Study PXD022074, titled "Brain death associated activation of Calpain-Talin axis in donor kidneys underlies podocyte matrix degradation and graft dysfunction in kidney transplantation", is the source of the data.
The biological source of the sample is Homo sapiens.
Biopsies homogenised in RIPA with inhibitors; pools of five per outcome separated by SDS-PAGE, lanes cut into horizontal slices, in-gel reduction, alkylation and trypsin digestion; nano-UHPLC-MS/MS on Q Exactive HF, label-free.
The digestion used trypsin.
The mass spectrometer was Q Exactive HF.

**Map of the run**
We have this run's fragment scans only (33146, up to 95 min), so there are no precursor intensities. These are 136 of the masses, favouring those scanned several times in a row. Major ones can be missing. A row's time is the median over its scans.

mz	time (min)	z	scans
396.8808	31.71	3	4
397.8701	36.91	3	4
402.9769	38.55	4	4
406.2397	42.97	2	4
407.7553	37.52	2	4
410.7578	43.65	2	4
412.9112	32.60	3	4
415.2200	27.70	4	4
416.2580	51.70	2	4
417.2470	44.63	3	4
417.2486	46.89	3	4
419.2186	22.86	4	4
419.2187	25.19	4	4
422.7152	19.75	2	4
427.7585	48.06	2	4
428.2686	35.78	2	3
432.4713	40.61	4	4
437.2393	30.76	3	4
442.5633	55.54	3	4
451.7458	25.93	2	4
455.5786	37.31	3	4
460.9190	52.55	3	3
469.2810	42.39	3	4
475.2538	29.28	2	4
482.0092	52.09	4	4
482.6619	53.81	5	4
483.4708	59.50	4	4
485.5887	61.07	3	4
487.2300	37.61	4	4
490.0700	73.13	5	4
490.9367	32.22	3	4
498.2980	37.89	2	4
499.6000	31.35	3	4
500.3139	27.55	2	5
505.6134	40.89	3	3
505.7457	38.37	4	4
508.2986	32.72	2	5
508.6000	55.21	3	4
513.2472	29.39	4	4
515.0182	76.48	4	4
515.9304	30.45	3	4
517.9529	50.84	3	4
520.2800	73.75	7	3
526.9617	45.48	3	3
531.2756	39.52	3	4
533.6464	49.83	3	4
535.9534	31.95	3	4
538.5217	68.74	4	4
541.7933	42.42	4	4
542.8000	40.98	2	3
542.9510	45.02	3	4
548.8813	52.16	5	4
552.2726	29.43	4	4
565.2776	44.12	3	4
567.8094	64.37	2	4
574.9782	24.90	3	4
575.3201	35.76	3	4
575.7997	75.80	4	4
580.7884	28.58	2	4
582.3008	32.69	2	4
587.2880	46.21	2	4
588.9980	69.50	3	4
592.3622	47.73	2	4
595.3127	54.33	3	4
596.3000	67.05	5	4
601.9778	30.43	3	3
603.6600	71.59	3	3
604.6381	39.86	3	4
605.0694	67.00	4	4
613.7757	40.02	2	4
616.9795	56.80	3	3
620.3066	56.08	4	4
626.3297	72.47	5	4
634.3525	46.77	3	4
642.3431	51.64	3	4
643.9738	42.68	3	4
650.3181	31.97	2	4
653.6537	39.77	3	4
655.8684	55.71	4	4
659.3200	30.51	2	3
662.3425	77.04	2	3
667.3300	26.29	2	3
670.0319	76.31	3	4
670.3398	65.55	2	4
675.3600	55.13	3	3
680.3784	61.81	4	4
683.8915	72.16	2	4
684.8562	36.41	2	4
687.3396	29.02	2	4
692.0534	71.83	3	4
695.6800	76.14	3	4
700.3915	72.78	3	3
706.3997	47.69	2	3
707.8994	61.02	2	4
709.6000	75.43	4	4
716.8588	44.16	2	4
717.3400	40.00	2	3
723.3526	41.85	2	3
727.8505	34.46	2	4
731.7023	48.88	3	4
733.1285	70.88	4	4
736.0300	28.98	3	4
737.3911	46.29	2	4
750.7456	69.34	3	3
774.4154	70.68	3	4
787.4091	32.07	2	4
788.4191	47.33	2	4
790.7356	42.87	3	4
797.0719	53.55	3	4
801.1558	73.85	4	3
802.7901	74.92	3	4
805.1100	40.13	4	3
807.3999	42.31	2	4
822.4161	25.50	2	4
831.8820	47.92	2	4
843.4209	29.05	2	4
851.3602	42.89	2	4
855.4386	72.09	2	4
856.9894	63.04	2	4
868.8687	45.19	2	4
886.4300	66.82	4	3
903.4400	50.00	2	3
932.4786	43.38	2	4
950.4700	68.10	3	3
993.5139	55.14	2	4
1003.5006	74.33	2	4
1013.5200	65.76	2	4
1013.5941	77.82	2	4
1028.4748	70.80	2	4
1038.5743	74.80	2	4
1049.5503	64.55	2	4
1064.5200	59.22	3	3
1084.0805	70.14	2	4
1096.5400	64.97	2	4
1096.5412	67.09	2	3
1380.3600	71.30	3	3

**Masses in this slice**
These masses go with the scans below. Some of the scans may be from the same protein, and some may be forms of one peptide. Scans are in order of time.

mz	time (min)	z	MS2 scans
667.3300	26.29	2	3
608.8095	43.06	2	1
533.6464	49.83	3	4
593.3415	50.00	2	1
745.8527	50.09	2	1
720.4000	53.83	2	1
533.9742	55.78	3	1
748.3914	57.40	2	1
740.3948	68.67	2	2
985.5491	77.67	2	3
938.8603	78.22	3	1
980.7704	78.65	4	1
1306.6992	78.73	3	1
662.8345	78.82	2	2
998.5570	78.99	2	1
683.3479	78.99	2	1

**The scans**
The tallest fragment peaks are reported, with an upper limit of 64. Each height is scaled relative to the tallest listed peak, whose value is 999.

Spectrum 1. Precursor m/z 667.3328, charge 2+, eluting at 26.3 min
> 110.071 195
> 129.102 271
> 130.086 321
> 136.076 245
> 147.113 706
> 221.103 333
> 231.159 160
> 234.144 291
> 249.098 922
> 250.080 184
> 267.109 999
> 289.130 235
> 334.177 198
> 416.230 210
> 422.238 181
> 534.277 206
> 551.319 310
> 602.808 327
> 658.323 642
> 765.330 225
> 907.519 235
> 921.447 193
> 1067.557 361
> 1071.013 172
What it could be: {"EHC[+57.0215]KVEYQIK": "99%"}
Source protein: Carboxymethylenebutenolidase homolog (CMBL, Q96DG6)
Interpreted peaks: 267.109 b(2), 249.098 b(2)-H2O, 147.113 y(1), 658.323 prec-H2O²⁺, 1067.557 y(8), 602.808 y(9)²⁺, 130.086 y(1)-NH3, 551.319 y(4), 129.102 y(1)-H2O, 136.076 immonium Y, 907.519 y(7), 289.130 internal C[+57.0215]K, 765.330 b(6)-H2O, 534.277 y(8)²⁺, 110.071 immonium H

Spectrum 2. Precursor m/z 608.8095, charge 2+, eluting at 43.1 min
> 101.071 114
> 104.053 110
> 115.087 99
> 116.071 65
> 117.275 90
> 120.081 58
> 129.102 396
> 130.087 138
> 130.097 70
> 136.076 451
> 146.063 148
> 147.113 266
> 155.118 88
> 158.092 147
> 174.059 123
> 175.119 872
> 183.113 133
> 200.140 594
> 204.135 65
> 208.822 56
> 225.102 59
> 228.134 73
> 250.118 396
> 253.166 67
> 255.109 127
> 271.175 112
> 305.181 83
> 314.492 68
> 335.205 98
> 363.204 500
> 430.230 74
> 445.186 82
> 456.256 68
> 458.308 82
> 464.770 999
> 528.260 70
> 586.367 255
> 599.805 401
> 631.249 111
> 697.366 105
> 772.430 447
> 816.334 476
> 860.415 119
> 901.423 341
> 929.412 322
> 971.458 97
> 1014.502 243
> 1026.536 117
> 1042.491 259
What it could be: {"[+42.0106]-MDRGEQGLLR": "99%"}
Source protein: Isoform 2 of Tumor protein D52 (TPD52, P55327-2) (or a close relative)
Interpreted peaks: 464.770 y(8)²⁺, 175.119 y(1), 816.334 b(7), 772.430 y(7), 599.805 prec-H2O²⁺, 901.423 a(8), 929.412 b(8), 1042.491 b(9), 586.367 y(5), 1014.502 a(9), 146.063 a(1), 158.092 y(1)-NH3, 174.059 b(1), 1026.536 y(9)-NH3, 101.071 immonium Q, 271.175 y(2)-NH3, 631.249 b(5), 104.053 immonium M, 445.186 b(3), 458.308 y(4), 456.256 y(8)-NH3²⁺

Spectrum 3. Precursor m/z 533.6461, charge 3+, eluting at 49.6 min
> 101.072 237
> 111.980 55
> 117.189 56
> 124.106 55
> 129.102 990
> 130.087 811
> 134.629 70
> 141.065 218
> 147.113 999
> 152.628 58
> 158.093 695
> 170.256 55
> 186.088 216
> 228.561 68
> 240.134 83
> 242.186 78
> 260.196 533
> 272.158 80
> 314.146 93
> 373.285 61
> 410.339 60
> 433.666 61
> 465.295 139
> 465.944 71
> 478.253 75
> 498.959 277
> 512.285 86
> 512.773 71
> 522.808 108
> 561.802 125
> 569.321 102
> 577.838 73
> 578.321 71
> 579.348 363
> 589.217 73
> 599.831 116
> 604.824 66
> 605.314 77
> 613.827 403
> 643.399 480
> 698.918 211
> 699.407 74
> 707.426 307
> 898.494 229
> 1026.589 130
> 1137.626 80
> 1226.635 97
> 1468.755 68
What it could be: {"NAQKIDREISAILK": "99%"}
Source protein: Carboxymethylenebutenolidase homolog (CMBL, Q96DG6)
Interpreted peaks: 147.113 y(1), 129.102 y(1)-H2O, 130.087 y(1)-NH3, 158.093 a(2), 260.196 y(2), 643.399 y(11)²⁺, 613.827 b(11)²⁺, 579.348 y(10)²⁺, 707.426 y(12)²⁺, 101.072 immonium Q, 186.088 b(2), 698.918 y(12)-NH3²⁺, 465.295 y(8)²⁺, 1026.589 y(9)-H2O, 522.808 y(9)²⁺, 1226.635 b(11), 314.146 b(3), 242.186 y(2)-H2O, 605.314 b(11)-NH3²⁺, 478.253 b(8)²⁺, 578.321 b(10)²⁺, 604.824 b(11)-H2O²⁺, 373.285 y(3)

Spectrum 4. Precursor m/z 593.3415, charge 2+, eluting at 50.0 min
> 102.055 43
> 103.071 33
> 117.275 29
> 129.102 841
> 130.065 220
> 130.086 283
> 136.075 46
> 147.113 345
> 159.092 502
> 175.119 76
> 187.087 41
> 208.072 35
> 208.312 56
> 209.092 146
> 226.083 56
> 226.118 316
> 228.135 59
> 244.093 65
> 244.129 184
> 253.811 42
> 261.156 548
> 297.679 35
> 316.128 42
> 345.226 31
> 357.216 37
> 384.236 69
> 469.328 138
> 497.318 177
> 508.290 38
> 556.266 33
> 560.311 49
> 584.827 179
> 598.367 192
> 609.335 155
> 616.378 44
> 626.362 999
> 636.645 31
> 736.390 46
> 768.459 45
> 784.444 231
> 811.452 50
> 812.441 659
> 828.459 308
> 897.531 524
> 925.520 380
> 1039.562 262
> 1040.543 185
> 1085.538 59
What it could be: {"RNLIEWLNK": "99%"}
Source protein: Carboxymethylenebutenolidase homolog (CMBL, Q96DG6)
Interpreted peaks: 626.362 b(5), 129.102 y(1)-H2O, 812.441 b(6), 261.156 y(2), 897.531 y(7)-H2O, 159.092 immonium W, 925.520 b(7), 147.113 y(1), 130.086 y(1)-NH3, 1039.562 b(8), 784.444 y(6)-H2O, 598.367 a(5), 244.129 y(2)-NH3, 584.827 prec-NH3²⁺, 497.318 b(4), 609.335 b(5)-NH3, 469.328 a(4), 384.236 b(3), 228.135 internal NL, 560.311 y(4), 102.055 immonium E, 316.128 internal EW, 357.216 y(3)-NH3

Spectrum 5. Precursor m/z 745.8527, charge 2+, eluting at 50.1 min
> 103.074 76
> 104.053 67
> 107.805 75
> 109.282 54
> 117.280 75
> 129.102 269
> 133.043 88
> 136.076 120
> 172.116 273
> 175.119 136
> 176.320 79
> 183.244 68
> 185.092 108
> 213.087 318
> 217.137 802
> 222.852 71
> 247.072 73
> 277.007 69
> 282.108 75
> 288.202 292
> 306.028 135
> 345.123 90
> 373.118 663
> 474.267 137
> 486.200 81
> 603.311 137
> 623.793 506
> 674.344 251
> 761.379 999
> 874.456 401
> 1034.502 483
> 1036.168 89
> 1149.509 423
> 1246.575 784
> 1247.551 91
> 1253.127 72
What it could be: {"MLPDC[+57.0215]LSAEGELR": "99%"}
Source protein: Mitochondrial coenzyme A diphosphatase NUDT8 (NUDT8, Q8WV74)
Interpreted peaks: 761.379 y(7), 217.137 a(2), 1246.575 y(11), 373.118 internal PDC[+57.0215], 623.793 y(11)²⁺, 1034.502 y(9), 1149.509 y(10), 874.456 y(8), 213.087 internal PD, 288.202 y(2), 674.344 y(6), 474.267 y(4), 603.311 y(5), 175.119 y(1), 185.092 internal PD-CO, 133.043 immonium C(cam), 486.200 internal LPDC[+57.0215], 104.053 immonium M

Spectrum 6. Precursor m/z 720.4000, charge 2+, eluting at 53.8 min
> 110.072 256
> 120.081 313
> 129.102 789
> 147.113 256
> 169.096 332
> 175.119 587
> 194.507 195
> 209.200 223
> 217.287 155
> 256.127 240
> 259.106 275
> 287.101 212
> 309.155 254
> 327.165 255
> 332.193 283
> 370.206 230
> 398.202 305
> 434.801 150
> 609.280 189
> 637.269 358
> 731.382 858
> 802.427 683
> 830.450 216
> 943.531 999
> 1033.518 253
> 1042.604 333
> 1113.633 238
What it could be: {"PASAAVLVPLC[+57.0215]SVR": "99%"}
Source protein: Mitochondrial coenzyme A diphosphatase NUDT8 (NUDT8, Q8WV74)
Interpreted peaks: 943.531 y(8), 731.382 y(6), 175.119 y(1), 1042.604 y(9), 169.096 b(2), 398.202 b(5), 327.165 b(4), 309.155 b(4)-H2O, 256.127 b(3), 1113.633 y(10), 370.206 a(5), 830.450 y(7)

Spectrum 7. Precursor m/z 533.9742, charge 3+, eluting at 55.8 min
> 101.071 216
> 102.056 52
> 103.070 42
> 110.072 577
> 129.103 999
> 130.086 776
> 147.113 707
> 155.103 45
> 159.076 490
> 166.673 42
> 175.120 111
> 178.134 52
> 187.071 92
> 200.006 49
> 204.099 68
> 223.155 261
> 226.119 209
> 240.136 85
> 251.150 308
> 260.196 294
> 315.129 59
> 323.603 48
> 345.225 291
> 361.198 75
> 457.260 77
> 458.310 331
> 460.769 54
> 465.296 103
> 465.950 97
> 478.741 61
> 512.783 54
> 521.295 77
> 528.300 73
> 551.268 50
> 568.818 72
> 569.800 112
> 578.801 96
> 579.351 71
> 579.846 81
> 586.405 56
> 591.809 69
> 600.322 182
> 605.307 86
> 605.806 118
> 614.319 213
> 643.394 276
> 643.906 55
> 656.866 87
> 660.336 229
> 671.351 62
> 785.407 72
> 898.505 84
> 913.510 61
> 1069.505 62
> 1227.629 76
Relative to scan 3, the neutral mass is about 0.98 Da heavier. The peaks in common include scan 3's y(1), y(2), y(8)²⁺, y(10)²⁺ and y(11)²⁺. Moved by the same mass, divided by the ion's charge: that scan's b(2) to 187.071, b(3) to 315.129, b(8)²⁺ to 478.741, b(10)²⁺ to 578.801, b(11) to 1227.629.
What it could be: {"N[+0.9840]AQKIDREISAILK": "95%"}
Source protein: Carboxymethylenebutenolidase homolog (CMBL, Q96DG6)
Interpreted peaks: 129.103 y(1)-H2O, 130.086 y(1)-NH3, 147.113 y(1), 159.076 a(2), 260.196 y(2), 643.394 y(11)²⁺, 101.071 immonium Q, 614.319 b(11)²⁺, 605.806 b(11)-NH3²⁺, 569.800 b(10)-H2O²⁺, 465.296 y(8)²⁺, 578.801 b(10)²⁺, 187.071 b(2), 605.307 b(11)-H2O²⁺, 1227.629 b(11), 528.300 prec-NH3³⁺, 579.351 y(10)²⁺, 478.741 b(8)²⁺, 315.129 b(3), 102.056 immonium E

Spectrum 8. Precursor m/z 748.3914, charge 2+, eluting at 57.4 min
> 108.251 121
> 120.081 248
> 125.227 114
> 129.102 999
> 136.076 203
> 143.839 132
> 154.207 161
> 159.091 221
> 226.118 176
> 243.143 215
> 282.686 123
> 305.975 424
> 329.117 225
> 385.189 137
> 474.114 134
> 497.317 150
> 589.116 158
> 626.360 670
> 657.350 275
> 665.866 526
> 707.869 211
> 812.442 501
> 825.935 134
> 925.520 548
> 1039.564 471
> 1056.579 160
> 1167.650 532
Against scan 4, this peptide measures about 310.10 Da heavier. Shared peaks include scan 4's b(4), b(5), b(6), b(7) and b(8).
What it could be: {"RNLIEWLNKYM[+15.9949]": "99%"}
Source protein: Carboxymethylenebutenolidase homolog (CMBL, Q96DG6)
Interpreted peaks: 626.360 b(5), 925.520 b(7), 1167.650 b(9), 665.866 b(10)²⁺, 812.442 b(6), 1039.564 b(8), 657.350 b(10)-NH3²⁺, 329.117 y(2), 159.091 immonium W, 243.143 internal NK, 136.076 immonium Y, 497.317 b(4)

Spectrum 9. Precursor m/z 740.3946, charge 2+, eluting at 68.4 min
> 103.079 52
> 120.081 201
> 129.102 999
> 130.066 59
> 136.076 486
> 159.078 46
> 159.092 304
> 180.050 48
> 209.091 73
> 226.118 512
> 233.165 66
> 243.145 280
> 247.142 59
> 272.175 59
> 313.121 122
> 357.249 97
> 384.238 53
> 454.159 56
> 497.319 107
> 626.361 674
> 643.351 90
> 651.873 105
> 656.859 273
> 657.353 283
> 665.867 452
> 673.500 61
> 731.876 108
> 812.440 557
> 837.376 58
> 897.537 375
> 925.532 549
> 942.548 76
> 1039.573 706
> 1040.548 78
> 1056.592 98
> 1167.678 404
Against scan 8, this peptide measures about 15.99 Da lighter. Recurring here: scan 8's b(4), b(5), b(6), b(7), b(8) and b(10)²⁺. Moved by the same mass: that scan's y(2) to 313.121.
What it could be: {"RNLIEWLNKYM": "99%"}
Source protein: Carboxymethylenebutenolidase homolog (CMBL, Q96DG6)
Interpreted peaks: 1039.573 b(8), 626.361 b(5), 812.440 b(6), 925.532 b(7), 136.076 immonium Y, 665.867 b(10)²⁺, 1167.678 b(9), 159.092 immonium W, 657.353 b(10)-NH3²⁺, 243.145 internal NK, 656.859 b(10)-H2O²⁺, 313.121 y(2), 731.876 prec-NH3²⁺, 497.319 b(4), 384.238 b(3)

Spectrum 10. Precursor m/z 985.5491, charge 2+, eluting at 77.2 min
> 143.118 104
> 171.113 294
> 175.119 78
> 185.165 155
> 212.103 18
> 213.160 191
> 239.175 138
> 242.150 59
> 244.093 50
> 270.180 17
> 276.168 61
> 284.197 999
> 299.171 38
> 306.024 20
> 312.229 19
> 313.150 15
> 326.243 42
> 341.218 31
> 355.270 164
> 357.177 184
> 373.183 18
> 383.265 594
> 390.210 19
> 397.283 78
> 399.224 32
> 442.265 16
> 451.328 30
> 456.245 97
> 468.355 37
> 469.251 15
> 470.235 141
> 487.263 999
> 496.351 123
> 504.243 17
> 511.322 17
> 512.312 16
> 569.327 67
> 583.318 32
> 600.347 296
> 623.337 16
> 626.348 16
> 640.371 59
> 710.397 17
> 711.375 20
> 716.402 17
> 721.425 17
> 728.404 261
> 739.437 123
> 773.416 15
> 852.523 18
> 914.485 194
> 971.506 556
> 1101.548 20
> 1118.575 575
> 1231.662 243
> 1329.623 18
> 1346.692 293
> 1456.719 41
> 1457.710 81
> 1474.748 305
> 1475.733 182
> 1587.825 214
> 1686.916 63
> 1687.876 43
What it could be: {"AVIVIQDIFGWQLPNTR": "99%"}
Source protein: Carboxymethylenebutenolidase homolog (CMBL, Q96DG6)
Interpreted peaks: 487.263 y(4), 284.197 b(3), 383.265 b(4), 1118.575 y(9), 971.506 y(8), 1474.748 y(12), 600.347 y(5), 171.113 b(2), 1346.692 y(11), 728.404 y(6), 1231.662 y(10), 1587.825 y(13), 914.485 y(7), 213.160 internal VI, 357.177 internal IQD, 355.270 a(4), 185.165 internal VI-CO, 470.235 y(4)-NH3, 739.437 b(7), 496.351 b(5), 143.118 a(2), 456.245 internal VIQD, 1457.710 y(12)-NH3, 175.119 y(1), 276.168 y(2), 242.150 internal IQ, 244.093 internal QD, 326.243 internal IVI, 468.355 a(5), 583.318 y(5)-NH3, 341.218 internal VIQ, 711.375 y(6)-NH3, 1101.548 y(9)-NH3, 312.229 internal VIV, 390.210 y(3), 852.523 b(8), 373.183 y(3)-NH3, 212.103 internal PN, 710.397 y(6)-H2O, 504.243 internal QDIF, 721.425 b(7)-H2O, 313.150 internal PNT, 469.251 y(4)-H2O

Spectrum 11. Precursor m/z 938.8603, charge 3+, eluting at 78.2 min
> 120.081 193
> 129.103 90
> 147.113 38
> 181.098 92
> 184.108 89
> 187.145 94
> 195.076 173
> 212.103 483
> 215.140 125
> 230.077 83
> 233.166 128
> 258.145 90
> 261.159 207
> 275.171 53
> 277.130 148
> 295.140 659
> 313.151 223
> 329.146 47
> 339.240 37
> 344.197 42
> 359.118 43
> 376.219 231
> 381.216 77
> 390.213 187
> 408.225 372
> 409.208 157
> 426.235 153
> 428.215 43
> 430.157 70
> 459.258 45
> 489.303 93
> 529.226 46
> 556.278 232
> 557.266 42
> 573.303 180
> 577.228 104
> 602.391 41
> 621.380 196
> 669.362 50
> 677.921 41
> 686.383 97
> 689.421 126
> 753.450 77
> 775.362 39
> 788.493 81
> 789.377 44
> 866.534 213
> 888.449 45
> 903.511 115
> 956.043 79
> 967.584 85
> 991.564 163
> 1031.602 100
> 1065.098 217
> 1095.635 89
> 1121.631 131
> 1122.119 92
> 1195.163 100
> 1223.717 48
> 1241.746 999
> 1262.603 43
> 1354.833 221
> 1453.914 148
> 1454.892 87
What it could be: {"NPTLFIFAENDVVIPLKDVSLLTQK": "99%"}
Source protein: Carboxymethylenebutenolidase homolog (CMBL, Q96DG6)
Interpreted peaks: 1241.746 y(11), 295.140 b(3)-H2O, 212.103 b(2), 408.225 b(4)-H2O, 556.278 b(5)-NH3, 376.219 y(3), 313.151 b(3), 1354.833 y(12), 1065.098 y(19)²⁺, 261.159 internal LF, 621.380 y(11)²⁺, 120.081 immonium F, 573.303 b(5), 195.076 b(2)-NH3, 991.564 y(18)²⁺, 409.208 b(4)-NH3, 426.235 b(4), 1453.914 y(13), 1121.631 y(20)²⁺, 233.166 internal LF-CO, 689.421 y(6), 215.140 internal TL, 903.511 y(8), 1195.163 y(21)²⁺, 1031.602 y(9), 686.383 b(6), 187.145 internal TL-CO, 489.303 y(4), 129.103 y(1)-H2O, 258.145 y(2)-NH3, 184.108 a(2), 230.077 internal ND, 788.493 y(7), 956.043 y(17)²⁺, 430.157 internal AEND, 275.171 y(2), 669.362 b(6)-NH3, 329.146 internal NDV, 459.258 internal PTLF, 428.215 internal NDVV, 359.118 internal END, 1262.603 b(11), 602.391 y(5), 677.921 y(12)²⁺, 147.113 y(1), 339.240 internal PLK

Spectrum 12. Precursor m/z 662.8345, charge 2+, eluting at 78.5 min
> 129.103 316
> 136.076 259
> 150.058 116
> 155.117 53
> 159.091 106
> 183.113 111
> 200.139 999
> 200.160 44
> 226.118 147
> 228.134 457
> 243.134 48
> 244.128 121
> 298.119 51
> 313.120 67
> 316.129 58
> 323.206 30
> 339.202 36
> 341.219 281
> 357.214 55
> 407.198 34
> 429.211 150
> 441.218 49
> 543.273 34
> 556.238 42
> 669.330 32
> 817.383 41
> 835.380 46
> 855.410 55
What it could be: {"NLIEWLN[+0.9840]KYM": "99%"}
Source protein: Carboxymethylenebutenolidase homolog (CMBL, Q96DG6)
Interpreted peaks: 200.139 a(2), 228.134 b(2), 341.219 b(3), 136.076 immonium Y, 429.211 internal IEW, 244.128 internal N[+0.9840]K, 150.058 y(1), 159.091 immonium W, 313.120 y(2), 316.129 internal EW, 855.410 y(6), 357.214 internal LN[+0.9840]K, 298.119 internal EW-H2O, 441.218 y(3), 243.134 internal IE, 556.238 y(4), 669.330 y(5), 323.206 b(3)-H2O

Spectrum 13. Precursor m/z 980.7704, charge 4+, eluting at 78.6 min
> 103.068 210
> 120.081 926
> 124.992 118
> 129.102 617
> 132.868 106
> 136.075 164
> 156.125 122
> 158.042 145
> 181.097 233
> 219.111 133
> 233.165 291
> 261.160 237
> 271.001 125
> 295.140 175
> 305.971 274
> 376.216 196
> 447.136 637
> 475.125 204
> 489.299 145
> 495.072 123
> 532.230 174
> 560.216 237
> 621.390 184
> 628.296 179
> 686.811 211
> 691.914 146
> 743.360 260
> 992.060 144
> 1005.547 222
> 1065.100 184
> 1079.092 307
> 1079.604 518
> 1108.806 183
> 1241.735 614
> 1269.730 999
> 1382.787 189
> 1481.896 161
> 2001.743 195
What it could be: {"DSEDIYNLKNPTLFIFAENDVVIPLKDVS[+27.9949]LLTQK": "40%"}
Source protein: Carboxymethylenebutenolidase homolog (CMBL, Q96DG6), if the peptide is right
Interpreted peaks: 1269.730 y(11), 120.081 immonium F, 447.136 b(4), 129.102 y(1)-H2O, 1079.092 y(19)²⁺, 233.165 internal LF-CO, 743.360 b(13)-H2O²⁺, 261.160 internal LF, 560.216 b(5), 1005.547 y(18)²⁺, 686.811 b(12)-H2O²⁺, 376.216 y(3), 136.075 immonium Y, 1481.896 y(13), 691.914 y(12)²⁺, 489.299 y(4), 219.111 internal FA

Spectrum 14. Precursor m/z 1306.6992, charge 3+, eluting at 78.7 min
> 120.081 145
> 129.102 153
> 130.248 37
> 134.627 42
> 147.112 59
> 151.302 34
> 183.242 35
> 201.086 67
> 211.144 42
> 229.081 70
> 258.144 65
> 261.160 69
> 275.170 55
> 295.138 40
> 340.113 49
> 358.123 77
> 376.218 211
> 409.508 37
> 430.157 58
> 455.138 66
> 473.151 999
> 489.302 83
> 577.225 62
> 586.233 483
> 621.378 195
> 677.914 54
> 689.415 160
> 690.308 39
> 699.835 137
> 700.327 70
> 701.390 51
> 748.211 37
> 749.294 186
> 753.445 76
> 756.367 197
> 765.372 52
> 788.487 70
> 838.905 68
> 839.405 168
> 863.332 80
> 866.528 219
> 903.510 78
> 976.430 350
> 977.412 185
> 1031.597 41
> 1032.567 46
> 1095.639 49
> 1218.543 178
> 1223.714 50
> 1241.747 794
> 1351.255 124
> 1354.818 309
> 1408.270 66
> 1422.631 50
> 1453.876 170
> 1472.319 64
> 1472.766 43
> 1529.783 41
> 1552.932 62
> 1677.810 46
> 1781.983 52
Relative to scan 11, the neutral mass is about 1103.52 Da heavier. The peaks in common include scan 11's y(6), y(7), y(8), y(9), y(11), y(11)²⁺, y(12) and y(12)²⁺.
What it could be: {"[+26.0157]-DSEDIYNLKNPTLFIFAENDVVIPLKDVSLLTQK": "90%"}
Source protein: Carboxymethylenebutenolidase homolog (CMBL, Q96DG6)
Interpreted peaks: 473.151 b(4), 1241.747 y(11), 586.233 b(5), 976.430 b(8), 1354.818 y(12), 376.218 y(3), 756.367 b(13)-H2O²⁺, 621.378 y(11)²⁺, 749.294 b(6), 1218.543 b(10), 1453.876 y(13), 689.415 y(6), 129.102 y(1)-H2O, 120.081 immonium F, 699.835 b(12)-H2O²⁺, 489.302 y(4), 863.332 b(7), 903.510 y(8), 358.123 b(3), 788.487 y(7), 229.081 b(2), 700.327 b(12)-NH3²⁺, 261.160 internal LF, 838.905 b(14)²⁺, 201.086 a(2), 455.138 b(4)-H2O, 258.144 y(2)-NH3, 147.112 y(1), 430.157 internal AEND, 275.170 y(2), 677.914 y(12)²⁺, 765.372 b(13)²⁺, 1223.714 y(11)-H2O, 340.113 b(3)-H2O, 211.144 internal IP, 1031.597 y(9)

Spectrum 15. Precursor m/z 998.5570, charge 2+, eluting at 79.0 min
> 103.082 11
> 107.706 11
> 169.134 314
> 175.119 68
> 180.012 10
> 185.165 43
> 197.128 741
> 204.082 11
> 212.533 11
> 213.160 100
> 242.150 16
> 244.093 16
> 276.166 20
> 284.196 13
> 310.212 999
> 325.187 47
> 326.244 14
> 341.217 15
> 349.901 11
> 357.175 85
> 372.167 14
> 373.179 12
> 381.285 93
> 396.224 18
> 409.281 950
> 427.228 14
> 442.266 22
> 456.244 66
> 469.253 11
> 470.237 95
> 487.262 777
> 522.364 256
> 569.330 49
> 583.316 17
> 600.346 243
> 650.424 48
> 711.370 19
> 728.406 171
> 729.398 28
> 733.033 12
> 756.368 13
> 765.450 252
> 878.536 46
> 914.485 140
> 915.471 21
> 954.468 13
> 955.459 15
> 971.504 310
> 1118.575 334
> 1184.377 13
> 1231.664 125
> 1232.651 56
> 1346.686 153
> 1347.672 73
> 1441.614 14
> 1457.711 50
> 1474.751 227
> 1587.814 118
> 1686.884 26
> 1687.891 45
Against scan 10, this peptide measures about 26.02 Da heavier. The peaks in common include scan 10's y(6), y(7), y(8), y(9), y(10), y(11), y(12) and y(13). Moved by the same mass: that scan's b(2) to 197.128, b(3) to 310.212, b(4) to 409.281, b(5) to 522.364, b(7) to 765.450.
What it could be: {"[+26.0157]-AVIVIQDIFGWQLPNTR": "90%"}
Source protein: Carboxymethylenebutenolidase homolog (CMBL, Q96DG6)
Interpreted peaks: 310.212 b(3), 409.281 b(4), 487.262 y(4), 197.128 b(2), 1118.575 y(9), 169.134 a(2), 971.504 y(8), 522.364 b(5), 765.450 b(7), 600.346 y(5), 1474.751 y(12), 728.406 y(6), 1346.686 y(11), 914.485 y(7), 1231.664 y(10), 1587.814 y(13), 213.160 internal VI, 470.237 y(4)-NH3, 381.285 a(4), 357.175 internal IQD, 175.119 y(1), 456.244 internal VIQD, 1457.711 y(12)-NH3, 650.424 b(6), 325.187 internal LPN, 878.536 b(8), 1687.891 y(14) isotope, 185.165 internal VI-CO, 1686.884 y(14), 276.166 y(2), 583.316 y(5)-NH3, 244.093 internal QD, 242.150 internal IQ, 341.217 internal VIQ, 326.244 internal IVI, 372.167 internal GWQ, 373.179 y(3)-NH3, 469.253 y(4)-H2O

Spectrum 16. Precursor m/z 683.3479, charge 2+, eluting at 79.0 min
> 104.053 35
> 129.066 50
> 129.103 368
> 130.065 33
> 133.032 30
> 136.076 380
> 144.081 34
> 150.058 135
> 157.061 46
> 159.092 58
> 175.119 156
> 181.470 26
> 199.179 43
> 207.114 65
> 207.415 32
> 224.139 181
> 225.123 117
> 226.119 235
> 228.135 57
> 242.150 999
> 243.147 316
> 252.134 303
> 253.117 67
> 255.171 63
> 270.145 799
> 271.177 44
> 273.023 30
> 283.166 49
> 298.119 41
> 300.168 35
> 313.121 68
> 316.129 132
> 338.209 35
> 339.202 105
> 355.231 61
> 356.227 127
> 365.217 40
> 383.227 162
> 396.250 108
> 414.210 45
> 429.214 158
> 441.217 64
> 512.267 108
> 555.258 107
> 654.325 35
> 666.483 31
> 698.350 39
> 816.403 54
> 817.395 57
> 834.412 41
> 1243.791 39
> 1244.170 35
Against scan 12, the neutral mass is about 41.03 Da heavier. Shared peaks include that scan's y(1), y(2) and y(3).
What it could be: {"[+42.0106]-NLIEWLNKYM": "85%"}
Source protein: Carboxymethylenebutenolidase homolog (CMBL, Q96DG6)
Interpreted peaks: 242.150 a(2), 270.145 b(2), 136.076 immonium Y, 243.147 internal NK, 252.134 b(2)-H2O, 383.227 b(3), 429.214 internal IEW, 150.058 y(1), 316.129 internal EW, 356.227 internal LNK, 512.267 b(4), 555.258 y(4), 313.121 y(2), 253.117 b(2)-NH3, 441.217 y(3), 355.231 a(3), 159.092 immonium W, 228.135 internal LN, 129.066 a(1), 157.061 b(1), 414.210 internal WLN, 298.119 internal EW-H2O, 365.217 b(3)-H2O, 698.350 b(5), 300.168 internal WL, 104.053 immonium M

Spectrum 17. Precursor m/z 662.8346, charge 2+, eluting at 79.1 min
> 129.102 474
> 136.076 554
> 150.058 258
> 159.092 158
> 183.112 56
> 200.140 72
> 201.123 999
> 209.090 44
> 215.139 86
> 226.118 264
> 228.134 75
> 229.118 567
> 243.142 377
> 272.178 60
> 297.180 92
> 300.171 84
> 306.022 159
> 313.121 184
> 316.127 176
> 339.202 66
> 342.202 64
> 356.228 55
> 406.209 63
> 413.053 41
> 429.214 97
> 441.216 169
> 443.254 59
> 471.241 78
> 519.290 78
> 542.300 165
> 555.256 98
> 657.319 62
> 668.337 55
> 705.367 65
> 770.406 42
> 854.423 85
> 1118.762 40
Same precursor as scan 12. A modification may sit on another residue here, which would move the fragments between the two sites. Recurring here: that scan's y(1), y(2) and y(3).
What it could be: {"N[+0.9840]LIEWLNKYM": "98%"}
Source protein: Carboxymethylenebutenolidase homolog (CMBL, Q96DG6)
Interpreted peaks: 201.123 a(2), 229.118 b(2), 136.076 immonium Y, 243.142 internal NK, 150.058 y(1), 313.121 y(2), 316.127 internal EW, 441.216 y(3), 542.300 internal LIEW, 159.092 immonium W, 555.256 y(4), 429.214 internal IEW, 854.423 y(6), 300.171 internal WL, 519.290 internal LNKY, 471.241 b(4), 228.134 internal LN, 200.140 internal LN-CO, 342.202 b(3), 406.209 internal NKY, 657.319 b(5), 668.337 y(5), 356.228 internal LNK, 770.406 b(6)

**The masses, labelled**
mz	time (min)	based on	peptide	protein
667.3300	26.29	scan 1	EHC[+57.0215]KVEYQIK	CMBL
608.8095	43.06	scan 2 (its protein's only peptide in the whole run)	[+42.0106]-MDRGEQGLLR	TPD52 (or a close relative) (rests on one peptide)
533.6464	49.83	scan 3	NAQKIDREISAILK	CMBL
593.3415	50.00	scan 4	RNLIEWLNK	CMBL
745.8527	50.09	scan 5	MLPDC[+57.0215]LSAEGELR	NUDT8
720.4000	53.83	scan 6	PASAAVLVPLC[+57.0215]SVR	NUDT8
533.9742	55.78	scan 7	N[+0.9840]AQKIDREISAILK	CMBL
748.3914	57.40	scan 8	RNLIEWLNKYM[+15.9949]	CMBL
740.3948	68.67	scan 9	RNLIEWLNKYM	CMBL
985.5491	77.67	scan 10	AVIVIQDIFGWQLPNTR	CMBL
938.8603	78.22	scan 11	NPTLFIFAENDVVIPLKDVSLLTQK	CMBL
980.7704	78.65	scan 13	DSEDIYNLKNPTLFIFAENDVVIPLKDVS[+27.9949]LLTQK (only a guess)	CMBL, if the peptide is right
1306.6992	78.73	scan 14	[+26.0157]-DSEDIYNLKNPTLFIFAENDVVIPLKDVSLLTQK	CMBL
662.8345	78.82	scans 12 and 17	NLIEWLN[+0.9840]KYM	CMBL
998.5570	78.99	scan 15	[+26.0157]-AVIVIQDIFGWQLPNTR	CMBL
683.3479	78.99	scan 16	[+42.0106]-NLIEWLNKYM	CMBL

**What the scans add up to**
- Scans 1, 3, 4, 7, 8, 9, 10, 11, 12, 14, 15, 16 and 17: 8 peptides of Carboxymethylenebutenolidase homolog (CMBL, Q96DG6). These scans cover residues 44-60, 102-115, 160-193, 196-205 and 235-245 of its 245 residues. Scan 13 may belong here too.
- Scans 5 and 6: 2 peptides of Mitochondrial coenzyme A diphosphatase NUDT8 (NUDT8, Q8WV74). These scans cover residues 1-13 and 29-42 of its 236 residues.